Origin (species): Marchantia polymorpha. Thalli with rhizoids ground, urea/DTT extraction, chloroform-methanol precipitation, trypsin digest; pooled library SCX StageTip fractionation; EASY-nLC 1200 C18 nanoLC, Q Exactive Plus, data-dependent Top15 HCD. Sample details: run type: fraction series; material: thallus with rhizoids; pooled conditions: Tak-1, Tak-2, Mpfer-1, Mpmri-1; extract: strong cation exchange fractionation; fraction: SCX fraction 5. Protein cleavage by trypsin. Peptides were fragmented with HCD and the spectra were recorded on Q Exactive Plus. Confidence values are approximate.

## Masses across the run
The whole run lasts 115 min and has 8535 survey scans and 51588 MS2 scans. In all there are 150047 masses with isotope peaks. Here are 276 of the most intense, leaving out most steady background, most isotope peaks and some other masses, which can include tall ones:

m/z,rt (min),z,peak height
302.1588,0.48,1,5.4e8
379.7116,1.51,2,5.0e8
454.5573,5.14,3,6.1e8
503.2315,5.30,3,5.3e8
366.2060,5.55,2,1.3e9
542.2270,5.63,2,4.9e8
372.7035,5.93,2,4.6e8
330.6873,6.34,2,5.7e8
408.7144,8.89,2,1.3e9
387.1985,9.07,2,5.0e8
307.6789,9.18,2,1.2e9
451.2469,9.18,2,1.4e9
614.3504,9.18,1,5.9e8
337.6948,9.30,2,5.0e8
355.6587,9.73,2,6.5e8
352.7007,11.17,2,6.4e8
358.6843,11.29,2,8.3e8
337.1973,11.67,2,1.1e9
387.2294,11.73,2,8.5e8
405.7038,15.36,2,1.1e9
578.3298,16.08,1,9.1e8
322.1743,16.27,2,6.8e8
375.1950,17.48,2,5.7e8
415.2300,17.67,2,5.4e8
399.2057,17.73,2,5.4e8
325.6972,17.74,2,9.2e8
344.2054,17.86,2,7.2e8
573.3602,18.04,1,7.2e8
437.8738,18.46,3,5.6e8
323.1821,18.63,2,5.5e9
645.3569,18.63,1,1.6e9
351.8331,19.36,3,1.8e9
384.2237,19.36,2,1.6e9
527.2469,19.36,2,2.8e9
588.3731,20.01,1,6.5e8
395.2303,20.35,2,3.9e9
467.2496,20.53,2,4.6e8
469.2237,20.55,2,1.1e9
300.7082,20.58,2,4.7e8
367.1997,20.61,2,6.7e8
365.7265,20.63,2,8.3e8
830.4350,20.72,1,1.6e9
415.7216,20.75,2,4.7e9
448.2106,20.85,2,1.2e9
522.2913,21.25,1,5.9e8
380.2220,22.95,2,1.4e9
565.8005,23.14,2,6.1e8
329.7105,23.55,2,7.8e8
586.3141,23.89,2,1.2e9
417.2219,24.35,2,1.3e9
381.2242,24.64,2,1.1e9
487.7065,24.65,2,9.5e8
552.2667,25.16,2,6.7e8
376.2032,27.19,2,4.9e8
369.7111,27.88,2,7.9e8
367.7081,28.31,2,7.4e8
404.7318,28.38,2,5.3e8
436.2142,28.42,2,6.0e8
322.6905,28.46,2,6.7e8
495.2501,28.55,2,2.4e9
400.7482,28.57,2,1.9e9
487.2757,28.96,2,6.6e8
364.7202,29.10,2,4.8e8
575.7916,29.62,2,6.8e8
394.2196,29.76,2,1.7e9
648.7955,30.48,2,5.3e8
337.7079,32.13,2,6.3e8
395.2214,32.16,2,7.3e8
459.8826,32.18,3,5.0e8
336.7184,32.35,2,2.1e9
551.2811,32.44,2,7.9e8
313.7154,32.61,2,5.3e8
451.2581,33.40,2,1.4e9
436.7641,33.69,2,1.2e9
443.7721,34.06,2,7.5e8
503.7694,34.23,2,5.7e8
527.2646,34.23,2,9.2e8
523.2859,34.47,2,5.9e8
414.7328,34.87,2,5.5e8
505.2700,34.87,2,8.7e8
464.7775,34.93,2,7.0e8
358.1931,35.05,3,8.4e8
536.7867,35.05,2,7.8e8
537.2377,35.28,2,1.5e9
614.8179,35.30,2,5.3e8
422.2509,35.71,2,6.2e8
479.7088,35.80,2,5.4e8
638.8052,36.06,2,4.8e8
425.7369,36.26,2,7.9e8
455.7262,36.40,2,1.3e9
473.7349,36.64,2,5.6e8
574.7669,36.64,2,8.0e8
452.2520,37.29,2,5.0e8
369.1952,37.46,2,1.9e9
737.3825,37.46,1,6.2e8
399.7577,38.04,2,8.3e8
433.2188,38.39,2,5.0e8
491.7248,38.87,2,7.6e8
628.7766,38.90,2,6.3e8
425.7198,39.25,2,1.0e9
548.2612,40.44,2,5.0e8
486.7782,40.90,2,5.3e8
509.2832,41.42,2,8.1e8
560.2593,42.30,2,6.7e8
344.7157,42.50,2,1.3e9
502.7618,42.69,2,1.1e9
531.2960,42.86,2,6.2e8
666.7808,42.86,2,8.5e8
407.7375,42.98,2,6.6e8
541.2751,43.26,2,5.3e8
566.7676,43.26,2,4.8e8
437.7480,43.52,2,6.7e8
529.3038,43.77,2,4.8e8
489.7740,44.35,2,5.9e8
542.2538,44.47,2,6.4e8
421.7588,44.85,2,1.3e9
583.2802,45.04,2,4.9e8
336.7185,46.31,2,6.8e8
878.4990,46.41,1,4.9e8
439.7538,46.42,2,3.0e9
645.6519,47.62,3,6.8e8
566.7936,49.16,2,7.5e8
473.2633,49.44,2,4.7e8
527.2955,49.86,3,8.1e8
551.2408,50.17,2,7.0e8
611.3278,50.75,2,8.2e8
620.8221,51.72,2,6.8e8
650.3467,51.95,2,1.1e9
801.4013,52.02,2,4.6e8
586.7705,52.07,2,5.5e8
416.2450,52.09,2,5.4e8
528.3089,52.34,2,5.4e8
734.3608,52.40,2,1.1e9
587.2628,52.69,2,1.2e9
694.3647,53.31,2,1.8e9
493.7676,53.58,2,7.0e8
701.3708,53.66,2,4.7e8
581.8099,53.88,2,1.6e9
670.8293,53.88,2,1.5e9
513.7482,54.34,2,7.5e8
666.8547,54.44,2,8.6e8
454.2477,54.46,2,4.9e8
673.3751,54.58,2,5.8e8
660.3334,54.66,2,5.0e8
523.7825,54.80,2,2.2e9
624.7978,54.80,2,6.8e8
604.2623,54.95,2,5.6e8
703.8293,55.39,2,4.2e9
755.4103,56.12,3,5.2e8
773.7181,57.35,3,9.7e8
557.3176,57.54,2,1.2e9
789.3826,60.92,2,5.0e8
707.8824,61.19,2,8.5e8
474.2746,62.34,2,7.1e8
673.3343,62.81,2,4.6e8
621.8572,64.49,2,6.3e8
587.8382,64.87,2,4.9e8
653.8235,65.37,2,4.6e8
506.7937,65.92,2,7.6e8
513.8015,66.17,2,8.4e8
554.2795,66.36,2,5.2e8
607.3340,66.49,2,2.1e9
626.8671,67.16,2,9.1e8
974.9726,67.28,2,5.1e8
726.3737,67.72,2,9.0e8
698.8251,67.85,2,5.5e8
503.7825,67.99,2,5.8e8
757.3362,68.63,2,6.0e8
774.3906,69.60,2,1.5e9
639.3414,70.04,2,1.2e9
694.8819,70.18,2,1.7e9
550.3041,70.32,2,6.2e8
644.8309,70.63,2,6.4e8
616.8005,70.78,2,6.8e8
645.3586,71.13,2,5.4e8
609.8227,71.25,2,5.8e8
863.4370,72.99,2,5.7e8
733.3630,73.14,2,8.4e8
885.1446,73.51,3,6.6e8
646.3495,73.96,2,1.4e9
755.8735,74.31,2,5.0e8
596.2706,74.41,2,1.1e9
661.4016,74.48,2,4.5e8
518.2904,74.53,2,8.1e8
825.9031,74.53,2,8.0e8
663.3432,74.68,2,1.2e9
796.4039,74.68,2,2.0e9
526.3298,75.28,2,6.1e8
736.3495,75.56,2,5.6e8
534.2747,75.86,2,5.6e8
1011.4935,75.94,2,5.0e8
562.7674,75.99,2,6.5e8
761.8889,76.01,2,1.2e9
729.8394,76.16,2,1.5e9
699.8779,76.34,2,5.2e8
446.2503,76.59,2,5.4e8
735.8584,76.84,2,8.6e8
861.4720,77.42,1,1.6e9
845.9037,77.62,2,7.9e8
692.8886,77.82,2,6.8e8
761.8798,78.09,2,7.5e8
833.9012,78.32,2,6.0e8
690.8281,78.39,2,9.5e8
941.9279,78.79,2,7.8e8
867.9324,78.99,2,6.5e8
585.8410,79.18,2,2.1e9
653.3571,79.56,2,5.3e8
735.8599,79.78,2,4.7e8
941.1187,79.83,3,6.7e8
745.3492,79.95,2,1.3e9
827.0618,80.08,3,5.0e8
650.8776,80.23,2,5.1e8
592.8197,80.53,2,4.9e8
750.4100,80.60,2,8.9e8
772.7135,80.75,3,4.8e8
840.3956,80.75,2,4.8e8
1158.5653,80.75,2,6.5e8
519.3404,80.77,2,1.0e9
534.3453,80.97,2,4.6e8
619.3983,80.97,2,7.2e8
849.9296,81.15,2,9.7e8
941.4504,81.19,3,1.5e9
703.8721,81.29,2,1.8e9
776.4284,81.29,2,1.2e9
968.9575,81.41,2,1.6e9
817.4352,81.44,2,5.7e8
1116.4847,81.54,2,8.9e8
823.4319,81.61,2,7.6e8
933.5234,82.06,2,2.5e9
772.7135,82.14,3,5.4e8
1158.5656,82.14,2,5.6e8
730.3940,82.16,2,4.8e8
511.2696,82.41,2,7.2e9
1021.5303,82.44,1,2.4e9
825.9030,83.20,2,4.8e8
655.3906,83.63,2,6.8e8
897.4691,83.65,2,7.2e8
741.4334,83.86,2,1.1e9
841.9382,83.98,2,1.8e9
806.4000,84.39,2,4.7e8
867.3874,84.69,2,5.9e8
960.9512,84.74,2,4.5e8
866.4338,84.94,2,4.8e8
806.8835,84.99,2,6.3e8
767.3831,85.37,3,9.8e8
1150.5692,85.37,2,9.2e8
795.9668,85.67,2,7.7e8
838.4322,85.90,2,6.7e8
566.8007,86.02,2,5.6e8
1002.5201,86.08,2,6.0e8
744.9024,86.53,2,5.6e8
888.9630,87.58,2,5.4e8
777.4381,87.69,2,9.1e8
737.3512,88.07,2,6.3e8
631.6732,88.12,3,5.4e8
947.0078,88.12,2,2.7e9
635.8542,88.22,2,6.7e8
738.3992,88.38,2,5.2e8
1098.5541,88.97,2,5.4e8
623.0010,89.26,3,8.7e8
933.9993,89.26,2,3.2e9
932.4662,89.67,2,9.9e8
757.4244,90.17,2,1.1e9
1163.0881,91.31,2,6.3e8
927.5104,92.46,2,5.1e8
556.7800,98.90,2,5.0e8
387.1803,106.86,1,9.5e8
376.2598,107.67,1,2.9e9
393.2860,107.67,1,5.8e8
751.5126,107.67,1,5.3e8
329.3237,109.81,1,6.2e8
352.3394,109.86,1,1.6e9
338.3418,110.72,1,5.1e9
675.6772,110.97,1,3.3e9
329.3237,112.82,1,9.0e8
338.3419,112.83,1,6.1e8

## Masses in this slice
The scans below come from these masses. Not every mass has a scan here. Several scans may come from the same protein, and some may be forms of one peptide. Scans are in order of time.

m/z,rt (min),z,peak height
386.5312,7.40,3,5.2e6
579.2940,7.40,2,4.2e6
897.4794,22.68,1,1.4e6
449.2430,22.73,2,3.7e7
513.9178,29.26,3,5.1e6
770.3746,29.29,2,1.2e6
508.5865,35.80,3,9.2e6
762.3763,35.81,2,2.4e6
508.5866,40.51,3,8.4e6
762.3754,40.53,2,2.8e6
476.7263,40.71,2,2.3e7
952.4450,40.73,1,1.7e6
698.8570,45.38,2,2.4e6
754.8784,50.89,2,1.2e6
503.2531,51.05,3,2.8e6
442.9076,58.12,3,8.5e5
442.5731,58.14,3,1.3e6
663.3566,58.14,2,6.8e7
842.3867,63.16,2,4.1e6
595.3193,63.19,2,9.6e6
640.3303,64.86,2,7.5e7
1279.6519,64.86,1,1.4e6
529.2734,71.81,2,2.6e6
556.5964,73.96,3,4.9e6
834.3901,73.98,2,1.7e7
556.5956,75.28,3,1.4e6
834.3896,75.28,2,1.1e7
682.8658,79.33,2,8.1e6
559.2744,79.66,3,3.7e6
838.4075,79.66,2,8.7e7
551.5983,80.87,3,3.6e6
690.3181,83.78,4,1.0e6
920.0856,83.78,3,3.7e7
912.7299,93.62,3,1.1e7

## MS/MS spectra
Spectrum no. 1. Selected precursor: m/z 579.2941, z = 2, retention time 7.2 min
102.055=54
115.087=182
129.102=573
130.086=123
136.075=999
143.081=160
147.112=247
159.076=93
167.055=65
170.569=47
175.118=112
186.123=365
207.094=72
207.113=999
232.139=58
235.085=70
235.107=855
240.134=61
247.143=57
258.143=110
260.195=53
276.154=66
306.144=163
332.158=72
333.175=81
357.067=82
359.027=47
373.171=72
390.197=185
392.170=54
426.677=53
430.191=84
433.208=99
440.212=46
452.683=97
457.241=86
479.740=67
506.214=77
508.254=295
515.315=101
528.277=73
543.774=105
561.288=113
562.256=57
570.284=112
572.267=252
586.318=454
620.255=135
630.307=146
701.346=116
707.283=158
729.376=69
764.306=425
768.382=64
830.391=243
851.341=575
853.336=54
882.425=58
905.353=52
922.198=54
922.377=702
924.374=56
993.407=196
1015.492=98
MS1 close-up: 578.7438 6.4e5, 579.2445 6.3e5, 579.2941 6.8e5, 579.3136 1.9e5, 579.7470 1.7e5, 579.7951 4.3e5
Proposed peptide: AAGKEDPVNEK
Confidence: firm
Peak annotations: imm. E 102.055; a2 115.087; y1-H2O 129.102; y1-NH3 130.086; b2 143.081; y1 147.112; y2-H2O 258.143; y2 276.154; y3-NH3 373.171; y3 390.197; internal GKED 430.191; b9-NH3^2 433.208; b5-NH3 440.212; b5 457.241; y8^2 479.740; y9^2 508.254; y10^2 543.774; precursor-H2O^2 570.284; b6 572.267; y5 586.318; y6 701.346; b8 768.382; y7 830.391; b9 882.425; y9 1015.492
Looks chimeric with: YAASGSNNC[+57.0215]GR, charge 2, m/z 578.74; its peaks: y1 175.118; y2 232.139; b2 235.107; b3 306.144; y3 392.170; y4 506.214; y5 620.255; y6 707.283; y7 764.306; y8 851.341; y9 922.377; y10 993.407

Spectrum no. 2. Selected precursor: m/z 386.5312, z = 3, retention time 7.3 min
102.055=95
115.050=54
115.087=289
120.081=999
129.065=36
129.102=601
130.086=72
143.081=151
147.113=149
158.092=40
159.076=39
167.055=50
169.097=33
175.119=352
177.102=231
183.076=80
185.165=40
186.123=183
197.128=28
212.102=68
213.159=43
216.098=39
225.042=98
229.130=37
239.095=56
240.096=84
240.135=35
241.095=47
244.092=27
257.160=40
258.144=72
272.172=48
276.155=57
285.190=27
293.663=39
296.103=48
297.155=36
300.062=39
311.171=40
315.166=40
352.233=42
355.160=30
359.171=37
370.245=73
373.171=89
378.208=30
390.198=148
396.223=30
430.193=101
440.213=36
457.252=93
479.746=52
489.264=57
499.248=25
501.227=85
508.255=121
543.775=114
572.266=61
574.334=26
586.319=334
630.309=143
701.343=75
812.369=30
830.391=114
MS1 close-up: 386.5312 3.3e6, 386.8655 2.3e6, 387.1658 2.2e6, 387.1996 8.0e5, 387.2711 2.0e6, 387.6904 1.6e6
Same neutral mass as scan 1, in a different charge state and at about the same time. Shared peaks include that scan's y2, y3, y5, y6, y7, y8^2, y9^2 and y10^2.
Proposed peptide: AAGKEDPVNEK
Confidence: firm
Peak annotations: imm. E 102.055; a2 115.087; y1-H2O 129.102; y1-NH3 130.086; b2 143.081; y1 147.113; internal AGK 257.160; y2-H2O 258.144; y2 276.155; y5^2 293.663; internal GKE-H2O 297.155; b4-NH3 311.171; internal GKE 315.166; y3-NH3 373.171; y3 390.198; internal GKED 430.193; b5-NH3 440.213; y8^2 479.746; y4 489.264; y9-H2O^2 499.248; y9^2 508.255; y10^2 543.775; b6 572.266; y5 586.319; y6 701.343; y7 830.391

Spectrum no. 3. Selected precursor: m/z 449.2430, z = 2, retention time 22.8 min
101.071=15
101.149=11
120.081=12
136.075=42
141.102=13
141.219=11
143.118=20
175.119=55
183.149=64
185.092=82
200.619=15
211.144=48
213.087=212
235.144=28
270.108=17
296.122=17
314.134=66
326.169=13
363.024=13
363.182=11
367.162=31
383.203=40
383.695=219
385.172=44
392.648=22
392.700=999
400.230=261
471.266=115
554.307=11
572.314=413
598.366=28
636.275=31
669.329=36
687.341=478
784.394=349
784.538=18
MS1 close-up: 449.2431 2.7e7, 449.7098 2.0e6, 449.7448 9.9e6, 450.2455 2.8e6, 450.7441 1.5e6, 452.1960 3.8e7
Proposed peptide: IPDTAPQR
Confidence: firm
Peak annotations: imm. Q 101.071; y1 175.119; a2 183.149; internal PD-CO 185.092; b2 211.144; internal PD 213.087; internal PDT-H2O 296.122; internal PDT 314.134; b3 326.169; y3-NH3 383.203; y7-H2O^2 383.695; internal PDTA 385.172; y7^2 392.700; y3 400.230; y4 471.266; y5-H2O 554.307; y5 572.314; y6-H2O 669.329; y6 687.341; y7 784.394

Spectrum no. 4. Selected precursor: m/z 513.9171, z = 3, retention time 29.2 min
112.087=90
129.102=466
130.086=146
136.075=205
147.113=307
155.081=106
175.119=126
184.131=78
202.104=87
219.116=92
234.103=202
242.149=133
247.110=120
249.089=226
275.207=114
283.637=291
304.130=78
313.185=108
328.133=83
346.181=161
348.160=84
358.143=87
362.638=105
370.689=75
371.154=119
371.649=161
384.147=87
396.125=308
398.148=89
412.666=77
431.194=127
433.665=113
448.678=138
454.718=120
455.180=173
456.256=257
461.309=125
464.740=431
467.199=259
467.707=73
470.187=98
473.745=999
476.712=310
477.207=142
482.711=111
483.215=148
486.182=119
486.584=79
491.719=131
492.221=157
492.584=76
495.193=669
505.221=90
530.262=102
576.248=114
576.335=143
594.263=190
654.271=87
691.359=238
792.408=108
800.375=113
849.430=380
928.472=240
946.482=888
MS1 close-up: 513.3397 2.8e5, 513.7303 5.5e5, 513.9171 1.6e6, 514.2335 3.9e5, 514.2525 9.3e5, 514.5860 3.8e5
Proposed peptide: M[+15.9949]TM[+15.9949]VVPGTDDSVKK
Confidence: firm
Peak annotations: y1-H2O 129.102; y1-NH3 130.086; y1 147.113; internal PG 155.081; internal M[+15.9949]V-CO 219.116; internal M[+15.9949]V 247.110; b2 249.089; y2 275.207; y6^2 346.181; internal TM[+15.9949]V 348.160; internal PGTD 371.154; b3 396.125; b4-CH4SO 431.194; y4 461.309; y9-H2O^2 464.740; a4 467.199; y9^2 473.745; internal PGTDD 486.182; precursor-CH4SO^3 492.584; b4 495.193; b5-CH4SO 530.262; b5-H2O 576.248; y5 576.335; b5 594.263; y6 691.359; y7 792.408; y8 849.430; y9-H2O 928.472; y9 946.482

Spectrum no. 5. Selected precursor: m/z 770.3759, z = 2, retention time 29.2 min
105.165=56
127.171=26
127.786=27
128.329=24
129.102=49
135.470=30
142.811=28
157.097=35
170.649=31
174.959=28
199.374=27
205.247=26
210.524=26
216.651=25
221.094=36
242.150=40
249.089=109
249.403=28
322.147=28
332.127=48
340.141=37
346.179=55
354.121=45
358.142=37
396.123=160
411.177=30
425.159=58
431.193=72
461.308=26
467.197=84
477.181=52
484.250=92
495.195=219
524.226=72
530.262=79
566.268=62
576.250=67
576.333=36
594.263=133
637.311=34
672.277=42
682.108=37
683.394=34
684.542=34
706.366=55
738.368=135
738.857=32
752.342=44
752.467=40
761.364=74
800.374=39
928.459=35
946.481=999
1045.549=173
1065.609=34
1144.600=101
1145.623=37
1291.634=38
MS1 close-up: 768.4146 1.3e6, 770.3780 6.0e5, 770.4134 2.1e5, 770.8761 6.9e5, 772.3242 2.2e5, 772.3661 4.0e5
Same neutral mass as scan 4, at another charge and at about the same time. The peaks in common include that scan's b2, b3, b4, b5, y4, y5 and y9.
Proposed peptide: M[+15.9949]TM[+15.9949]VVPGTDDSVKK
Confidence: good
Peak annotations: y1-H2O 129.102; a2 221.094; b2 249.089; b3-CH4SO 332.127; internal M[+15.9949]VV 346.179; b3 396.123; b4-CH4SO 431.193; y4 461.308; a4 467.197; b4-H2O 477.181; b4 495.195; b5-CH4SO 530.262; a5 566.268; b5-H2O 576.250; y5 576.333; b5 594.263; precursor-CH4SO^2 738.368; precursor-H2O^2 761.364; y9-H2O 928.459; y9 946.481; y10 1045.549; y11 1144.600; y12 1291.634

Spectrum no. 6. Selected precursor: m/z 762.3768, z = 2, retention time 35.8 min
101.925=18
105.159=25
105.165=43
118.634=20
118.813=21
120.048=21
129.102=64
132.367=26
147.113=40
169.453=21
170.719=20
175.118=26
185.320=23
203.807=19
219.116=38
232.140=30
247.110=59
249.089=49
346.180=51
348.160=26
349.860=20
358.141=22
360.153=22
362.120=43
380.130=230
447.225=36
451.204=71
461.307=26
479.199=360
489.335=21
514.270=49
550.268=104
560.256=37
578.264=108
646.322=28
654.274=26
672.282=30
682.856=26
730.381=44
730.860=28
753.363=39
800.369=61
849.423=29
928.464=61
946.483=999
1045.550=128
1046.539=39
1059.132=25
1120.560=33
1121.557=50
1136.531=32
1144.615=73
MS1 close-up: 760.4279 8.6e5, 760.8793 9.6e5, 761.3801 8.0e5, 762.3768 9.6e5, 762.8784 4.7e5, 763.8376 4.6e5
Compared with scan 4, this peptide measures about 15.99 Da lighter. The peaks in common include scan 4's b2, y1, y4, y8 and y9. Moved by the same mass: that scan's b3 to 380.130, b4 to 479.199, b5 to 578.264.
Proposed peptide: M[+15.9949]TMVVPGTDDSVKK
Confidence: good
Could also be: MTM[+15.9949]VVPGTDDSVKK [speculative]
Peak annotations (top candidate): a1 120.048; y1-H2O 129.102; y1 147.113; b2 249.089; b3-H2O 362.120; b3 380.130; a4 451.204; y4 461.307; b4 479.199; y10-H2O^2 514.270; a5 550.268; b5-H2O 560.256; b5 578.264; precursor-H2O^2 753.363; y8 849.423; y9-H2O 928.464; y9 946.483; y10 1045.550; y11 1144.615

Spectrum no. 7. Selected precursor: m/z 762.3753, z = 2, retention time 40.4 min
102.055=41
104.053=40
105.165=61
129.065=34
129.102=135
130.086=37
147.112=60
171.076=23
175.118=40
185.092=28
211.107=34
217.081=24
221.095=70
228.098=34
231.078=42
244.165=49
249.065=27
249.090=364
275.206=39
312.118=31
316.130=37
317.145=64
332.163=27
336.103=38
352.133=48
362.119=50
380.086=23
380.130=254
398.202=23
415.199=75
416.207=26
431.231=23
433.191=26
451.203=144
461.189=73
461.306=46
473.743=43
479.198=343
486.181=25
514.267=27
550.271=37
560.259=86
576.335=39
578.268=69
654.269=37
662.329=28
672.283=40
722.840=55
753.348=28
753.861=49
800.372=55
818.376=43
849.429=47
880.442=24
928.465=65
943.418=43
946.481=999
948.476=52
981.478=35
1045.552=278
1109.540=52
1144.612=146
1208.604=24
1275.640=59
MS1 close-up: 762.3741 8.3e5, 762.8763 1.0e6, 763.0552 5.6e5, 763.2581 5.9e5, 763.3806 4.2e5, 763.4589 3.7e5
The same precursor as scan 6, but 5 min later. The peaks in common include that scan's b4, b5, y1, y4, y8, y9, y10 and y11.
Proposed peptide: M[+15.9949]TMVVPGTDDSVKK
Confidence: firm
Peak annotations: imm. M 104.053; y1-H2O 129.102; y1-NH3 130.086; y1 147.112; b2-CH4SO 185.092; internal TD 217.081; a2 221.095; b2-H2O 231.078; b2 249.090; y2 275.206; b3-CH4SO 316.130; internal TMV 332.163; a3 352.133; b3-H2O 362.119; b3 380.130; b4-CH4SO 415.199; y8-H2O^2 416.207; internal TMVV 431.231; a4 451.203; b4-H2O 461.189; y4 461.306; y9^2 473.743; b4 479.198; internal PGTDD 486.181; y10-H2O^2 514.267; a5 550.271; b5-H2O 560.259; y5 576.335; b5 578.268; precursor-NH3^2 753.861; y8 849.429; y9-H2O 928.465; y9 946.481; y10 1045.552; y11 1144.612

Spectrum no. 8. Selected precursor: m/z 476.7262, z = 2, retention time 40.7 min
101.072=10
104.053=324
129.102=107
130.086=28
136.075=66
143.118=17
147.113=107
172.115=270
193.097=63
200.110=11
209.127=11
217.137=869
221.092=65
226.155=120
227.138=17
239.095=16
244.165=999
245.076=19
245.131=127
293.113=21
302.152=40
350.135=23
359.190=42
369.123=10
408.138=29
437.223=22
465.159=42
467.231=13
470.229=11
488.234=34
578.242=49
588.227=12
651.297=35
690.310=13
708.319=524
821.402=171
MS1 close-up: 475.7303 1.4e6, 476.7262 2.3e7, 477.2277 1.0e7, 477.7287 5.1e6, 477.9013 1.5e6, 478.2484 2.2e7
Proposed peptide: MLGYEDPK
Confidence: firm
Peak annotations: imm. M 104.053; y1-H2O 129.102; y1-NH3 130.086; imm. Y 136.075; y1 147.113; internal GY-CO 193.097; a2 217.137; internal GY 221.092; y2-H2O 226.155; y2-NH3 227.138; y2 244.165; internal ED 245.076; b2 245.131; internal YE 293.113; b3 302.152; internal GYE 350.135; y3 359.190; internal YED 408.138; internal GYED 465.159; y4-H2O 470.229; y4 488.234; y5 651.297; y6-H2O 690.310; y6 708.319; y7 821.402

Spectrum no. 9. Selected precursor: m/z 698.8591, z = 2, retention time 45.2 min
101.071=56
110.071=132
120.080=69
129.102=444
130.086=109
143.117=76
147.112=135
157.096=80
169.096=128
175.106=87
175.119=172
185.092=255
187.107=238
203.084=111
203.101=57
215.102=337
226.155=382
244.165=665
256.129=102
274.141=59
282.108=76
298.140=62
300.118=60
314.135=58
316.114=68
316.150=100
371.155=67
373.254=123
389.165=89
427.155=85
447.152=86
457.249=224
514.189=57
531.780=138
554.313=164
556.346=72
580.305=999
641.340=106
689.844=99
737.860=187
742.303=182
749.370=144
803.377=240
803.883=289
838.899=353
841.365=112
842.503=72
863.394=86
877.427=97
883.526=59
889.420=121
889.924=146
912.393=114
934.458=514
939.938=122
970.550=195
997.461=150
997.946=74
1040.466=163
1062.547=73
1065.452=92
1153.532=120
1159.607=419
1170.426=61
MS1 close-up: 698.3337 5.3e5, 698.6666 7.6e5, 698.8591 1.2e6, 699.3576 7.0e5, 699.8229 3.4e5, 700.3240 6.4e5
Proposed peptide: DSSHSEVVAQLPK
Confidence: firm
Peak annotations: imm. Q 101.071; imm. H 110.071; y1-H2O 129.102; y1-NH3 130.086; y1 147.112; y2-H2O 226.155; y2 244.165; internal SEV-H2O 298.140; internal SEV 316.150; b4 427.155; b5 514.189; y10^2 554.313; y5 556.346; y12^2 641.340; precursor-H2O^2 689.844; b7 742.303; b8 841.365; y8 883.526; b9 912.393; y9 970.550; b10 1040.466; b11 1153.532

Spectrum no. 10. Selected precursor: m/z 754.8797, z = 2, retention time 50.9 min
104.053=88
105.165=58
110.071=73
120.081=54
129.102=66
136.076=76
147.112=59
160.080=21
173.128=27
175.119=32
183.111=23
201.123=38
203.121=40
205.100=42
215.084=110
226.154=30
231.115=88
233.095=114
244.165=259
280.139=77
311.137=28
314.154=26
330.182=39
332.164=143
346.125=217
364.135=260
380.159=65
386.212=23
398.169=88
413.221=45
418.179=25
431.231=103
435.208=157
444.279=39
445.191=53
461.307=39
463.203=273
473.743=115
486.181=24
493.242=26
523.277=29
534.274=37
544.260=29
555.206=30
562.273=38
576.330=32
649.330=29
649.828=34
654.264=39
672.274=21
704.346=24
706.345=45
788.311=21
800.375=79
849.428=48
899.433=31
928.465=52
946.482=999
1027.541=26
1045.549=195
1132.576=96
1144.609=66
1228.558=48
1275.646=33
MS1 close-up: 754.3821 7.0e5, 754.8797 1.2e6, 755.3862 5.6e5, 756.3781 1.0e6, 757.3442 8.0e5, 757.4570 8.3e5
Proposed peptide: MTMVVPGTDDSVKK at M+1
Confidence: firm
Peak annotations: imm. M 104.053; y1-H2O 129.102; y1 147.112; internal MV-CO 203.121; a2 205.100; b2-H2O 215.084; internal MV 231.115; b2 233.095; internal TMV-H2O 314.154; internal MVV 330.182; internal TMV 332.164; b3-H2O 346.125; b3 364.135; internal TMVV 431.231; a4 435.208; y4-NH3 444.279; b4-H2O 445.191; y4 461.307; b4 463.203; y9^2 473.743; internal PGTDD 486.181; y10^2 523.277; a5 534.274; b5-H2O 544.260; b5 562.273; y5 576.330; y8 849.428; y9-H2O 928.465; y9 946.482; y10-H2O 1027.541; y10 1045.549; y11 1144.609; y12 1275.646

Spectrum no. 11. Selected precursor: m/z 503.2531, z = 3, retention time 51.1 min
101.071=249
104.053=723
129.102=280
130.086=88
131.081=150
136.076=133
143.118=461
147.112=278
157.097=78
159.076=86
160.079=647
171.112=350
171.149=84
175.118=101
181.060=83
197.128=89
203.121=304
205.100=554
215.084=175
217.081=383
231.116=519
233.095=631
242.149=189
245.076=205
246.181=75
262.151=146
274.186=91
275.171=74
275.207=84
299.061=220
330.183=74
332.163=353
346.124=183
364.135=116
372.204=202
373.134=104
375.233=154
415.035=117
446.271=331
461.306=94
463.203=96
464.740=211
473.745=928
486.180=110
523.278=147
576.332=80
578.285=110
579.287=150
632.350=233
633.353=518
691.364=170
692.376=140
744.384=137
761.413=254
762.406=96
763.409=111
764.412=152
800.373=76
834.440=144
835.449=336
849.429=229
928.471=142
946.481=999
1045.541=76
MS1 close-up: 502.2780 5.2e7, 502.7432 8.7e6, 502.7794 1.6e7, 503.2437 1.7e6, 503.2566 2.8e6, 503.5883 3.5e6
Compared with scan 7, the neutral mass is about 16.00 Da lighter. Recurring here: scan 7's y1, y2, y4, y5, y8, y9, y9^2 and y10. Shifted by that mass: scan 7's b2 to 233.095, b3 to 364.135, b4 to 463.203.
Proposed peptide: MTMVVPGTDDSVKK
Confidence: firm
Peak annotations: imm. M 104.053; y1-H2O 129.102; y1-NH3 130.086; internal GT-CO 131.081; y1 147.112; internal GT 159.076; internal VP 197.128; internal MV-CO 203.121; a2 205.100; b2-H2O 215.084; internal TD 217.081; internal MV 231.116; b2 233.095; y2 275.207; internal MVV 330.183; internal TMV 332.163; b3-H2O 346.124; b3 364.135; y4 461.306; b4 463.203; y9-H2O^2 464.740; y9^2 473.745; internal PGTDD 486.180; y10^2 523.278; y5 576.332; y6 691.364; y8 849.429; y9-H2O 928.471; y9 946.481; y10 1045.541
Looks chimeric with: DEQWALSR, charge 2, m/z 502.74; its peaks: y1 175.118; b2 245.076; y2 262.151; b3 373.134; y3 375.233; y4 446.271; y5 632.350

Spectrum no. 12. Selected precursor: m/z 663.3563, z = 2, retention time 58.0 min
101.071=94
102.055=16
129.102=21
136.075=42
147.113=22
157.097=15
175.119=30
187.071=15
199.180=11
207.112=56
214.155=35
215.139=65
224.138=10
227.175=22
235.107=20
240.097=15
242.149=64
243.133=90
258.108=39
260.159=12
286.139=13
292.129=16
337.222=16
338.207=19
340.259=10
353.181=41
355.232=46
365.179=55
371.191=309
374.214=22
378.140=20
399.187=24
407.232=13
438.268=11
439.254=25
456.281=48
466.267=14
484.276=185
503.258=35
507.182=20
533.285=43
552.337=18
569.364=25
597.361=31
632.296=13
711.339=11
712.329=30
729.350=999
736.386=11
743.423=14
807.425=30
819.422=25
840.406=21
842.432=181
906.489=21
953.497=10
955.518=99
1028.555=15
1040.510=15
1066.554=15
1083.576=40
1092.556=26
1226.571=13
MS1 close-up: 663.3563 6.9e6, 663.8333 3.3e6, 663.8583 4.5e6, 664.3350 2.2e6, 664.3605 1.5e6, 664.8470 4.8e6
Proposed peptide: LEQLIPEEQAR
Confidence: firm
Peak annotations: imm. Q 101.071; imm. E 102.055; y1 175.119; internal LI-CO 199.180; internal QL-CO 214.155; a2 215.139; internal LI 227.175; internal EQ-H2O 240.097; internal QL 242.149; b2 243.133; internal EQ 258.108; b3-H2O 353.181; internal QLI 355.232; y6^2 365.179; b3 371.191; y3 374.214; a4 456.281; b4-H2O 466.267; b4 484.276; y4 503.258; y9-H2O^2 533.285; a5 569.364; b5 597.361; y5 632.296; y6-H2O 711.339; y6-NH3 712.329; y6 729.350; y7 842.432; y8 955.518; y9-NH3 1066.554; y9 1083.576
Looks chimeric with: AYGEVAETVIM[+15.9949]K, charge 2, m/z 663.83; its peaks: y1 147.113; b2 235.107; b3 292.129; y3 407.232; y6 736.386; y7 807.425; y8 906.489; y10 1092.556

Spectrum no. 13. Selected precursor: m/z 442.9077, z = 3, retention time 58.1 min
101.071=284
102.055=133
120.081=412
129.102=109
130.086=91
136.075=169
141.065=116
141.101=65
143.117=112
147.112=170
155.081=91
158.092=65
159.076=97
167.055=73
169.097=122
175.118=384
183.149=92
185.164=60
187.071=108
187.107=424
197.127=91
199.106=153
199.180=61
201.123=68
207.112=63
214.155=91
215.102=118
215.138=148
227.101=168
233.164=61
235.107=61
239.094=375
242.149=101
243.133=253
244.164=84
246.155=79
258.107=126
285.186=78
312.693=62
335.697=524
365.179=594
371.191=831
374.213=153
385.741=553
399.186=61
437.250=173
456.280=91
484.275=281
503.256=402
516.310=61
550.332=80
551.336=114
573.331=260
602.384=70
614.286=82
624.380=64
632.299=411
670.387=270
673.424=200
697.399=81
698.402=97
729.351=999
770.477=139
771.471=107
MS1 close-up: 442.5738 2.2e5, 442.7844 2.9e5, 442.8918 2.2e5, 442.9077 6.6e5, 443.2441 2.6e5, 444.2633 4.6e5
Proposed peptide: LEQLIPEEQAR at M+1
Confidence: firm
Peak annotations: imm. Q 101.071; imm. E 102.055; y1-NH3 158.092; y1 175.118; a2 215.138; b2 243.133; y2 246.155; y6^2 365.179; b3 371.191; y3 374.213; a4 456.280; b4 484.275; y4 503.256; y5-H2O 614.286; y5 632.299; y6 729.351

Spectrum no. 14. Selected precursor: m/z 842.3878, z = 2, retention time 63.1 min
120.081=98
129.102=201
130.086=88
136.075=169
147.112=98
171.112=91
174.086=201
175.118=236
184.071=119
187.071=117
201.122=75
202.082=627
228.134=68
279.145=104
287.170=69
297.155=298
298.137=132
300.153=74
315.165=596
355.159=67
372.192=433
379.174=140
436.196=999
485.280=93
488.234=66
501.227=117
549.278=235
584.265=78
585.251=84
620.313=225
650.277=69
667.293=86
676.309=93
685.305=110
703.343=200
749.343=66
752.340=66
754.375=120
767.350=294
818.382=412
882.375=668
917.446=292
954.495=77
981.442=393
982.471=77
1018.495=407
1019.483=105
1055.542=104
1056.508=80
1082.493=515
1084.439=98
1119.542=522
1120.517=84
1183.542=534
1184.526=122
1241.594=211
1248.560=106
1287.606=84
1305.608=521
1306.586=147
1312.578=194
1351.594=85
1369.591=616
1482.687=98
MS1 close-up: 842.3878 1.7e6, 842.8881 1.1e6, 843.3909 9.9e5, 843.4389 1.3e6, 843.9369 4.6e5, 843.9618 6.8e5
Proposed peptide: NSLGETTVDM[+15.9949]AIGGM[+15.9949]R
Confidence: firm
Peak annotations: internal LG 171.112; a2 174.086; y1 175.118; b2-H2O 184.071; internal GE 187.071; internal SL 201.122; b2 202.082; internal IGG 228.134; a3 287.170; b3-H2O 297.155; b3-NH3 298.137; internal LGE 300.153; b3 315.165; b4-NH3 355.159; y3 379.174; y4 436.196; y5-CH4SO 485.280; b5 501.227; y5 549.278; b6-H2O 584.265; b6-NH3 585.251; y6 620.313; y13^2 685.305; y7 767.350; y8-CH4SO 818.382; y8 882.375; y9-CH4SO 917.446; y9 981.442; y10-CH4SO 1018.495; y10 1082.493; y11-CH4SO 1119.542; y11 1183.542; b13-CH4SO 1241.594; b12 1248.560; b13 1305.608; y12 1312.578; y13-H2O 1351.594; y13 1369.591; y14 1482.687

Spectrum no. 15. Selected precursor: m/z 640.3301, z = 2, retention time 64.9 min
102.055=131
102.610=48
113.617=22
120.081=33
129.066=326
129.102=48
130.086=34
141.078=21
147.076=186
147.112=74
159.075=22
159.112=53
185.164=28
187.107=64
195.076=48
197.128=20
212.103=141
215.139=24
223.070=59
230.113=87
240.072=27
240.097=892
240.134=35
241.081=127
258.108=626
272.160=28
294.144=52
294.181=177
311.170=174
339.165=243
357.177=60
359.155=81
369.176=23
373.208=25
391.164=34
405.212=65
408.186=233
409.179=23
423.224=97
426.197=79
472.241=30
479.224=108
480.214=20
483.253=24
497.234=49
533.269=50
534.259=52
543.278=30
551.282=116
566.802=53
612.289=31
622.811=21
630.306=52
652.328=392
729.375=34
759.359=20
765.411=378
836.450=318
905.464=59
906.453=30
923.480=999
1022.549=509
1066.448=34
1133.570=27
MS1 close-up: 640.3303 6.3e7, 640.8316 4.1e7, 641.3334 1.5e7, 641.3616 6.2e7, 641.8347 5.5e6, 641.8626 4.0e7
Proposed peptide: EQVSALTQEFK
Confidence: firm
Peak annotations: a1 102.055; imm. F 120.081; y1-H2O 129.102; y1-NH3 130.086; y1 147.112; internal SA 159.075; internal VS-CO 159.112; internal VS 187.107; internal LT-H2O 197.128; internal LT 215.139; a2 230.113; b2-H2O 240.097; b2-NH3 241.081; b2 258.108; internal SAL 272.160; y2 294.181; b3-H2O 339.165; b3 357.177; internal TQE 359.155; internal SALT 373.208; y3-H2O 405.212; y3 423.224; b4-H2O 426.197; internal LTQE 472.241; b5-H2O 497.234; y4-H2O 533.269; y4-NH3 534.259; y4 551.282; y10-H2O^2 566.802; y5 652.328; b7 729.375; y6 765.411; y7 836.450; y8-H2O 905.464; y8-NH3 906.453; y8 923.480; y9 1022.549

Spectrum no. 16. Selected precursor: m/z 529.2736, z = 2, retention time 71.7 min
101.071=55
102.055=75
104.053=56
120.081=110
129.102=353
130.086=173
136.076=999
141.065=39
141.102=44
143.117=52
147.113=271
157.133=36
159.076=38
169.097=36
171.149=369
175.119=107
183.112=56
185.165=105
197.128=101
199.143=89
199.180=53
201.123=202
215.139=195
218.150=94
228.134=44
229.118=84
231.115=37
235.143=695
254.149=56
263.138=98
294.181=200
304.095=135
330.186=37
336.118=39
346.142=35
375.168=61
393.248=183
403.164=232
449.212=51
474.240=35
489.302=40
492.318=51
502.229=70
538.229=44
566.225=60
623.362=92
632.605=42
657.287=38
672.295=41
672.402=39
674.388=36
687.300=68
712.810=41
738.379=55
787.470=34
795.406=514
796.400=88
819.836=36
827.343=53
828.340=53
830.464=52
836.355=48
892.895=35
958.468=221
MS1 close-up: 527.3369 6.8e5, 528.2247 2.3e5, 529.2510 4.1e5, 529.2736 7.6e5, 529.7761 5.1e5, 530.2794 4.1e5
Proposed peptide: VYGDMVVFK
Confidence: firm
Peak annotations: imm. M 104.053; imm. F 120.081; y1-H2O 129.102; y1-NH3 130.086; imm. Y 136.076; y1 147.113; internal VV-CO 171.149; internal VV 199.143; internal MV 231.115; a2 235.143; b2 263.138; y2 294.181; internal GDM 304.095; internal MVV 330.186; internal YGD 336.118; internal DMV 346.142; y3 393.248; internal GDMV 403.164; y4 492.318; a5 538.229; b5 566.225; y5 623.362; y6 738.379; y7 795.406; y8 958.468

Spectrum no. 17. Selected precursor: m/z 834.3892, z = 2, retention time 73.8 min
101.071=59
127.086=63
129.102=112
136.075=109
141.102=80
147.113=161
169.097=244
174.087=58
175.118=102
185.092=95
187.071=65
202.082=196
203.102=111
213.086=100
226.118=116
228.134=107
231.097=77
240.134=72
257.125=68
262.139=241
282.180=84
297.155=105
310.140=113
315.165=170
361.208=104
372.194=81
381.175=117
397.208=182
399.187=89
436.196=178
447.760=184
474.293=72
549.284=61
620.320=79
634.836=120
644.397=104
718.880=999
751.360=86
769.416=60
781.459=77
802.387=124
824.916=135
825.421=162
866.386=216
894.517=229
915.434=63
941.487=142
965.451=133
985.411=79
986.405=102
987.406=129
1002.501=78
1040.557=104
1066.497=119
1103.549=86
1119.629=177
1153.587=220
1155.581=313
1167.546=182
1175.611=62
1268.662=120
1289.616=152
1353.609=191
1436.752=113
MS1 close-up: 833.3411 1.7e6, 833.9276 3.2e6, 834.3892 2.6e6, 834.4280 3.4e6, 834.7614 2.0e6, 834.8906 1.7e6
Against scan 14, this peptide measures about 16.00 Da lighter. Recurring here: scan 14's b2, b3, y1, y4, y5 and y6. Shifted by that mass: scan 14's b13 to 1289.616, y7 to 751.360, y8 to 866.386, y9 to 965.451, y10 to 1066.497.
Proposed peptide: NSLGETTVDMAIGGM[+15.9949]R
Confidence: firm
Peak annotations: a2 174.087; y1 175.118; b2 202.082; internal IGG 228.134; b3-H2O 297.155; b3 315.165; y4 436.196; y5 549.284; y6 620.320; y7 751.360; b8 802.387; y8 866.386; y9 965.451; y10-CH4SO 1002.501; y10 1066.497; y11-CH4SO 1103.549; y11 1167.546; b13 1289.616; y13 1353.609

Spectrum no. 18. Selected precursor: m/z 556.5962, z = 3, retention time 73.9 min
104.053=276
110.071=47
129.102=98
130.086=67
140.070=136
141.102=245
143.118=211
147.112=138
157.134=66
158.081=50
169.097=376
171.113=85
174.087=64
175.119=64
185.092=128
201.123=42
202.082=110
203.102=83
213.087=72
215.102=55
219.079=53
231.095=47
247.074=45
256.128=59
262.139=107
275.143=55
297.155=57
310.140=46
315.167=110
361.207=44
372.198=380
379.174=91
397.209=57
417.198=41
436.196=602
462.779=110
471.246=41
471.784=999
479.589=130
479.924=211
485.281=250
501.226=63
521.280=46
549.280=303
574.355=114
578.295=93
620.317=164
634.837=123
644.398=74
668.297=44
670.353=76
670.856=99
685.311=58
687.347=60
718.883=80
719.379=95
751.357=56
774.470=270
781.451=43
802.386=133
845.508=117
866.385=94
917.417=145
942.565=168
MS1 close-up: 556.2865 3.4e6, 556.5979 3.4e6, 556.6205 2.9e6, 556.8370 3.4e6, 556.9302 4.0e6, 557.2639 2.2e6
Same neutral mass as scan 17, at another charge and at about the same time. The peaks in common include scan 17's b3, b8, y1, y4, y5, y6, y7 and y8.
Proposed peptide: NSLGETTVDMAIGGM[+15.9949]R
Confidence: firm
Peak annotations: imm. M 104.053; a2 174.087; y1 175.119; b2 202.082; y5^2 275.143; b3-H2O 297.155; b3 315.167; y4-CH4SO 372.198; y3 379.174; internal TTVD 417.198; y4 436.196; y5-CH4SO 485.281; b5 501.226; y5 549.280; y6 620.317; y13-H2O^2 668.297; b7-H2O 685.311; y7 751.357; b8 802.386; y8 866.385; b9 917.417

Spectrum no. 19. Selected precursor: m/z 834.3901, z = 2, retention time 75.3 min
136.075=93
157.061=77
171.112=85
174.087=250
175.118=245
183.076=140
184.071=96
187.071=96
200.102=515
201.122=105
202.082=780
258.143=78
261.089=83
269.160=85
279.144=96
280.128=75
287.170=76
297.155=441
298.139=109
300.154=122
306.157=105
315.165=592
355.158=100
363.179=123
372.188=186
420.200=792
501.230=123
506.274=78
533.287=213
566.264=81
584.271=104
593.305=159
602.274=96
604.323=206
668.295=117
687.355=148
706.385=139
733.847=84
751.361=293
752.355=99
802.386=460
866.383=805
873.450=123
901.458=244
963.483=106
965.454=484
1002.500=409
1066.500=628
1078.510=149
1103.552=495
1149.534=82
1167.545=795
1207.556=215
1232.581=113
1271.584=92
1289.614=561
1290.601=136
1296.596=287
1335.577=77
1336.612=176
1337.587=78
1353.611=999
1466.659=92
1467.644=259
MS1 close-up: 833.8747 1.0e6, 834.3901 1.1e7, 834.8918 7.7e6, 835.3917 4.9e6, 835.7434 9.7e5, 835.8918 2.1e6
Same neutral mass as scan 18, at another charge. A modification may sit on another residue here, which would move the fragments between the two sites. The peaks in common include scan 18's b2, b3, b5, b8, y1, y7 and y8.
Proposed peptide: NSLGETTVDM[+15.9949]AIGGMR
Confidence: firm
Peak annotations: internal LG 171.112; a2 174.087; y1 175.118; b2-H2O 184.071; internal GE 187.071; internal SL 201.122; b2 202.082; internal SLG 258.143; a3 287.170; b3-H2O 297.155; b3-NH3 298.139; internal LGE 300.154; y2 306.157; b3 315.165; b4-NH3 355.158; y3 363.179; b4 372.188; y4 420.200; b5 501.230; y5 533.287; y11^2 584.271; b6 602.274; y6 604.323; y13-H2O^2 668.295; y7-CH4SO 687.355; y14^2 733.847; y7 751.361; b8 802.386; y8 866.383; y9-CH4SO 901.458; y9 965.454; y10-CH4SO 1002.500; y10 1066.500; y11-CH4SO 1103.552; y11-H2O 1149.534; y11 1167.545; y13-CH4SO 1289.614; y12 1296.596; y13-H2O 1335.577; y13 1353.611

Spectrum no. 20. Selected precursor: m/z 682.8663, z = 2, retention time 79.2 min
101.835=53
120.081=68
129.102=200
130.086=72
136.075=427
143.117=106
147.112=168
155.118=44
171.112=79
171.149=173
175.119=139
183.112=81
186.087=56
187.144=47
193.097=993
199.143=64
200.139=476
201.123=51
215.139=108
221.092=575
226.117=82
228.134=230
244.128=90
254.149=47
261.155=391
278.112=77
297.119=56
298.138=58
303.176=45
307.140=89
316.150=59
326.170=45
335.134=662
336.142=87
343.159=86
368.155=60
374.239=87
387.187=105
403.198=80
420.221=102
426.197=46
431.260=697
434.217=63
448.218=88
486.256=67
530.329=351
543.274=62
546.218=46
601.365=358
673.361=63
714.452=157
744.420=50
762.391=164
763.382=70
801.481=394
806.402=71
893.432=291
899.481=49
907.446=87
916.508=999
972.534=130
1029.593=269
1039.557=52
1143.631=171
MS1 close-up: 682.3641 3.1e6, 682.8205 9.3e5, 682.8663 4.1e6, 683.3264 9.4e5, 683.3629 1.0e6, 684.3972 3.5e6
Proposed peptide: GYNIDSLAVGLNK at M+1
Confidence: firm
Peak annotations: y1-H2O 129.102; y1-NH3 130.086; imm. Y 136.075; internal AV-CO 143.117; y1 147.112; internal AV 171.112; internal SL-H2O 183.112; a2 193.097; internal NI-CO 200.139; internal SL 201.123; b2 221.092; internal NI 228.134; y2-NH3 244.128; y2 261.155; internal YN 278.112; internal IDS-H2O 298.138; a3 307.140; internal IDS 316.150; b3 335.134; internal NID 343.159; y3 374.239; internal DSLA 387.187; a4 420.221; y4 431.260; b4 448.218; y5 530.329; b5-NH3 546.218; y6 601.365; precursor-H2O^2 673.361; y7 714.452; y8 801.481; y9-NH3 899.481; y9 916.508; y10 1029.593; y11 1143.631

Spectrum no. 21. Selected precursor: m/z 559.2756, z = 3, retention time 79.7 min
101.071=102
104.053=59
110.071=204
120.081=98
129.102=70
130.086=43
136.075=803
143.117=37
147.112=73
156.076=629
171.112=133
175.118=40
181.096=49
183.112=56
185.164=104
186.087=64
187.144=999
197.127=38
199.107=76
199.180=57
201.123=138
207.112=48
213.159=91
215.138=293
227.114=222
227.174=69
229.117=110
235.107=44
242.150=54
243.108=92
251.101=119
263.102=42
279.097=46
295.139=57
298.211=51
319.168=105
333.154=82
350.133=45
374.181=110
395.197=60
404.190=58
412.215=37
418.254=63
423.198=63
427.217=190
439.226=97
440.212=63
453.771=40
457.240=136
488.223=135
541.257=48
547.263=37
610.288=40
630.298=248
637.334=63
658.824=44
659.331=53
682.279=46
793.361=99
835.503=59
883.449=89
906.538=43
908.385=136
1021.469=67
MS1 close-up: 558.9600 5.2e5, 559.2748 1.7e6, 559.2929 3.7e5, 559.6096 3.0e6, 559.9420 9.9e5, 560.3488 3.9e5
Proposed peptide: TIGANPTLDYAANFAH
Confidence: firm
Peak annotations: imm. H 110.071; imm. F 120.081; imm. Y 136.075; internal IG-CO 143.117; y1 156.076; internal IG 171.112; internal PT-H2O 181.096; internal AN 186.087; a2 187.144; b2-H2O 197.127; internal PT 199.107; internal LD-CO 201.123; internal YA-CO 207.112; b2 215.138; y2 227.114; internal LD 229.117; internal YA 235.107; internal IGA 242.150; internal GAN 243.108; internal DY-CO 251.101; internal DY 279.097; internal ANF 333.154; internal DYA 350.133; y3 374.181; internal AANF 404.190; internal PTLD 427.217; b5-H2O 439.226; b5-NH3 440.212; b5 457.240; y4 488.223; y11^2 610.288; y6 630.298; b7-H2O 637.334; y7 793.361; b9 883.449; y8 908.385; y9 1021.469

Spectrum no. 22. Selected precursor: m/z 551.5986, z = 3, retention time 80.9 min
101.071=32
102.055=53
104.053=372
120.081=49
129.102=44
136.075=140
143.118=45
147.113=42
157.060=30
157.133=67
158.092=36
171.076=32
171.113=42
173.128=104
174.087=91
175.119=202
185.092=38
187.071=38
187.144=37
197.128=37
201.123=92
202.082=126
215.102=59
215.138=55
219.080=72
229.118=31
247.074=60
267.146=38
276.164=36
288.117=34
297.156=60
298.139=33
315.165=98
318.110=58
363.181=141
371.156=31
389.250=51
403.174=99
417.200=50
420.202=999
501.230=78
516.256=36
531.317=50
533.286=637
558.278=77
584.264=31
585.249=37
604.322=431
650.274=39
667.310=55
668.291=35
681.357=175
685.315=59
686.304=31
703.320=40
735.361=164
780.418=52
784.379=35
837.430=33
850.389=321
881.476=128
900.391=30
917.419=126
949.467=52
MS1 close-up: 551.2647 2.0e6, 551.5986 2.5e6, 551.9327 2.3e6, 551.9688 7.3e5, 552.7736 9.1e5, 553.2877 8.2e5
Proposed peptide: NSLGETTVDMAIGGMR at M+1
Confidence: firm
Peak annotations: imm. E 102.055; imm. M 104.053; internal LG-CO 143.118; y1-NH3 158.092; internal LG 171.113; internal SL-CO 173.128; a2 174.087; y1 175.119; internal GE 187.071; internal SL 201.123; b2 202.082; internal VD 215.102; internal DM-CO 219.080; internal DM 247.074; y5^2 267.146; internal GET 288.117; b3-H2O 297.156; b3-NH3 298.139; b3 315.165; internal DMA 318.110; y3 363.181; y4-NH3 403.174; internal TTVD 417.200; y4 420.202; b5 501.230; y5-NH3 516.256; y5 533.286; b6-H2O 584.264; b6-NH3 585.249; y6 604.322; b7-H2O 685.315; b7-NH3 686.304; b7 703.320; y7 735.361; b8-H2O 784.379; y8 850.389; b9-NH3 900.391; b9 917.419

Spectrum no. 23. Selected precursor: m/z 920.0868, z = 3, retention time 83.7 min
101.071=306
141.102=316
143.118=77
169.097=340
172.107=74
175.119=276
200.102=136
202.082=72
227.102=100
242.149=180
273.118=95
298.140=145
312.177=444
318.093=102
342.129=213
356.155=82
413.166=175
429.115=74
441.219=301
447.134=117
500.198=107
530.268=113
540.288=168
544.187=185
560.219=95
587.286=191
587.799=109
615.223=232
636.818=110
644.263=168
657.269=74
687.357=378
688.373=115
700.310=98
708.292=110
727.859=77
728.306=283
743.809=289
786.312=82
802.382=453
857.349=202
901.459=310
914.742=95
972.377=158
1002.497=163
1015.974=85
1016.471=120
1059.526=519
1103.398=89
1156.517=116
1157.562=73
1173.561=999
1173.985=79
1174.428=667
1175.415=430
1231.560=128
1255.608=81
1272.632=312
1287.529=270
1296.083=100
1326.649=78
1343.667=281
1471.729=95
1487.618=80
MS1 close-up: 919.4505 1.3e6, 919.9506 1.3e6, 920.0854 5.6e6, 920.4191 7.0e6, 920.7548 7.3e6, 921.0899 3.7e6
Proposed peptide: APEDSDIEDSDIQAVNGTVDFVEHR
Confidence: good
Could also be: PAEDSDIEDSDIQAVNGTVDFVEHR [speculative]
Peak annotations (top candidate): imm. Q 101.071; a2 141.102; b2 169.097; internal QA-CO 172.107; y1 175.119; internal QA 200.102; internal PE 227.102; internal IQ 242.149; internal NGT 273.118; b3 298.140; y2 312.177; internal DSD 318.093; internal PED 342.129; b4 413.166; y3 441.219; internal EDSD 447.134; b5 500.198; y9^2 530.268; y4 540.288; internal PEDSD 544.187; y10^2 587.286; b6 615.223; y11^2 636.818; internal PEDSDI 657.269; y5 687.357; a7 700.310; y13-NH3^2 727.859; b7 728.306; y6 802.382; b8 857.349; y7 901.459; b9 972.377; y8 1002.497; y18^2 1015.974; y18^2 M+1 1016.471; y9 1059.526; y10 1173.561; b11 1174.428; y11-NH3 1255.608; y11 1272.632; b12 1287.529; y12-NH3 1326.649; y12 1343.667; y13 1471.729

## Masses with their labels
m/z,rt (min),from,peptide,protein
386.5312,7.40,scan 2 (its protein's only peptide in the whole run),AAGKEDPVNEK,Sugar phosphate transporter domain-containing protein (A0AAF6B413) (rests on one peptide)
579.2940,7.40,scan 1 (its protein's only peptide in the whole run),AAGKEDPVNEK,Sugar phosphate transporter domain-containing protein (A0AAF6B413) (rests on one peptide)
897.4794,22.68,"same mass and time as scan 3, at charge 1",IPDTAPQR,ACT domain-containing protein (A0A176W859)
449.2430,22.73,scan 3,IPDTAPQR,ACT domain-containing protein (A0A176W859)
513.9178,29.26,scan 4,M[+15.9949]TM[+15.9949]VVPGTDDSVKK,ACT domain-containing protein (A0A176W859)
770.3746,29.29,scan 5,M[+15.9949]TM[+15.9949]VVPGTDDSVKK,ACT domain-containing protein (A0A176W859)
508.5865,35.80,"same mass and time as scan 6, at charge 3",M[+15.9949]TMVVPGTDDSVKK (site uncertain),ACT domain-containing protein (A0A176W859)
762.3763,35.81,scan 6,M[+15.9949]TMVVPGTDDSVKK (site uncertain),ACT domain-containing protein (A0A176W859)
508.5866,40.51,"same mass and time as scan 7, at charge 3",M[+15.9949]TMVVPGTDDSVKK,ACT domain-containing protein (A0A176W859)
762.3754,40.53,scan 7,M[+15.9949]TMVVPGTDDSVKK,ACT domain-containing protein (A0A176W859)
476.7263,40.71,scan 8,MLGYEDPK,Citrate synthase (A0A176VS79)
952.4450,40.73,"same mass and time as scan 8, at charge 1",MLGYEDPK,Citrate synthase (A0A176VS79)
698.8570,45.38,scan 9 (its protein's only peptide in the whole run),DSSHSEVVAQLPK,BLOC-1-related complex subunit 7 (A0A176VI05) (rests on one peptide)
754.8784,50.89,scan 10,MTMVVPGTDDSVKK at M+1,ACT domain-containing protein (A0A176W859)
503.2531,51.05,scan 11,MTMVVPGTDDSVKK,ACT domain-containing protein (A0A176W859)
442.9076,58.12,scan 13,LEQLIPEEQAR at M+1,Citrate synthase (A0A176VS79)
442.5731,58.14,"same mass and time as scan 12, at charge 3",LEQLIPEEQAR,Citrate synthase (A0A176VS79)
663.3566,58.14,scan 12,LEQLIPEEQAR,Citrate synthase (A0A176VS79)
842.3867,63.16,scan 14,NSLGETTVDM[+15.9949]AIGGM[+15.9949]R,Citrate synthase (A0A176VS79)
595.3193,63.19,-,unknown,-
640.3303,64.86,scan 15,EQVSALTQEFK,Citrate synthase (A0A176VS79)
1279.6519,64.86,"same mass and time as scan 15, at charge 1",EQVSALTQEFK,Citrate synthase (A0A176VS79)
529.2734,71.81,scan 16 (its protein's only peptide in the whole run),VYGDMVVFK,Uncharacterized protein (A0A176VLA1) (rests on one peptide)
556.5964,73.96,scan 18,NSLGETTVDMAIGGM[+15.9949]R,Citrate synthase (A0A176VS79)
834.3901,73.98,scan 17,NSLGETTVDMAIGGM[+15.9949]R,Citrate synthase (A0A176VS79)
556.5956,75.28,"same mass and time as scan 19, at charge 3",NSLGETTVDM[+15.9949]AIGGMR,Citrate synthase (A0A176VS79)
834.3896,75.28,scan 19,NSLGETTVDM[+15.9949]AIGGMR,Citrate synthase (A0A176VS79)
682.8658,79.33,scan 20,GYNIDSLAVGLNK at M+1,ACT domain-containing protein (A0A176W859)
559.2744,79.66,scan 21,TIGANPTLDYAANFAH,Citrate synthase (A0A176VS79)
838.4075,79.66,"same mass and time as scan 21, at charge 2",TIGANPTLDYAANFAH,Citrate synthase (A0A176VS79)
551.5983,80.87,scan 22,NSLGETTVDMAIGGMR at M+1,Citrate synthase (A0A176VS79)
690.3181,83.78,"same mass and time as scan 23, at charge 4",APEDSDIEDSDIQAVNGTVDFVEHR,ACT domain-containing protein (A0A176W859)
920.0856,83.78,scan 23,APEDSDIEDSDIQAVNGTVDFVEHR,ACT domain-containing protein (A0A176W859)
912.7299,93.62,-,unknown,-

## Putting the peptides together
- Scans 3, 4, 5, 6, 7, 10, 11, 20 and 23: 4 peptides of ACT domain-containing protein (AXG93_1335s1440, A0A176W859). These scans cover residues 76-83, 115-127, 255-279 and 370-383 of its 496 residues.
- Scans 8, 12, 13, 14, 15, 17, 18, 19, 21 and 22: 5 peptides of Citrate synthase (AXG93_4776s1100, A0A176VS79). These scans cover residues 35-45, 56-71, 130-140 and 224-247 of its 468 residues.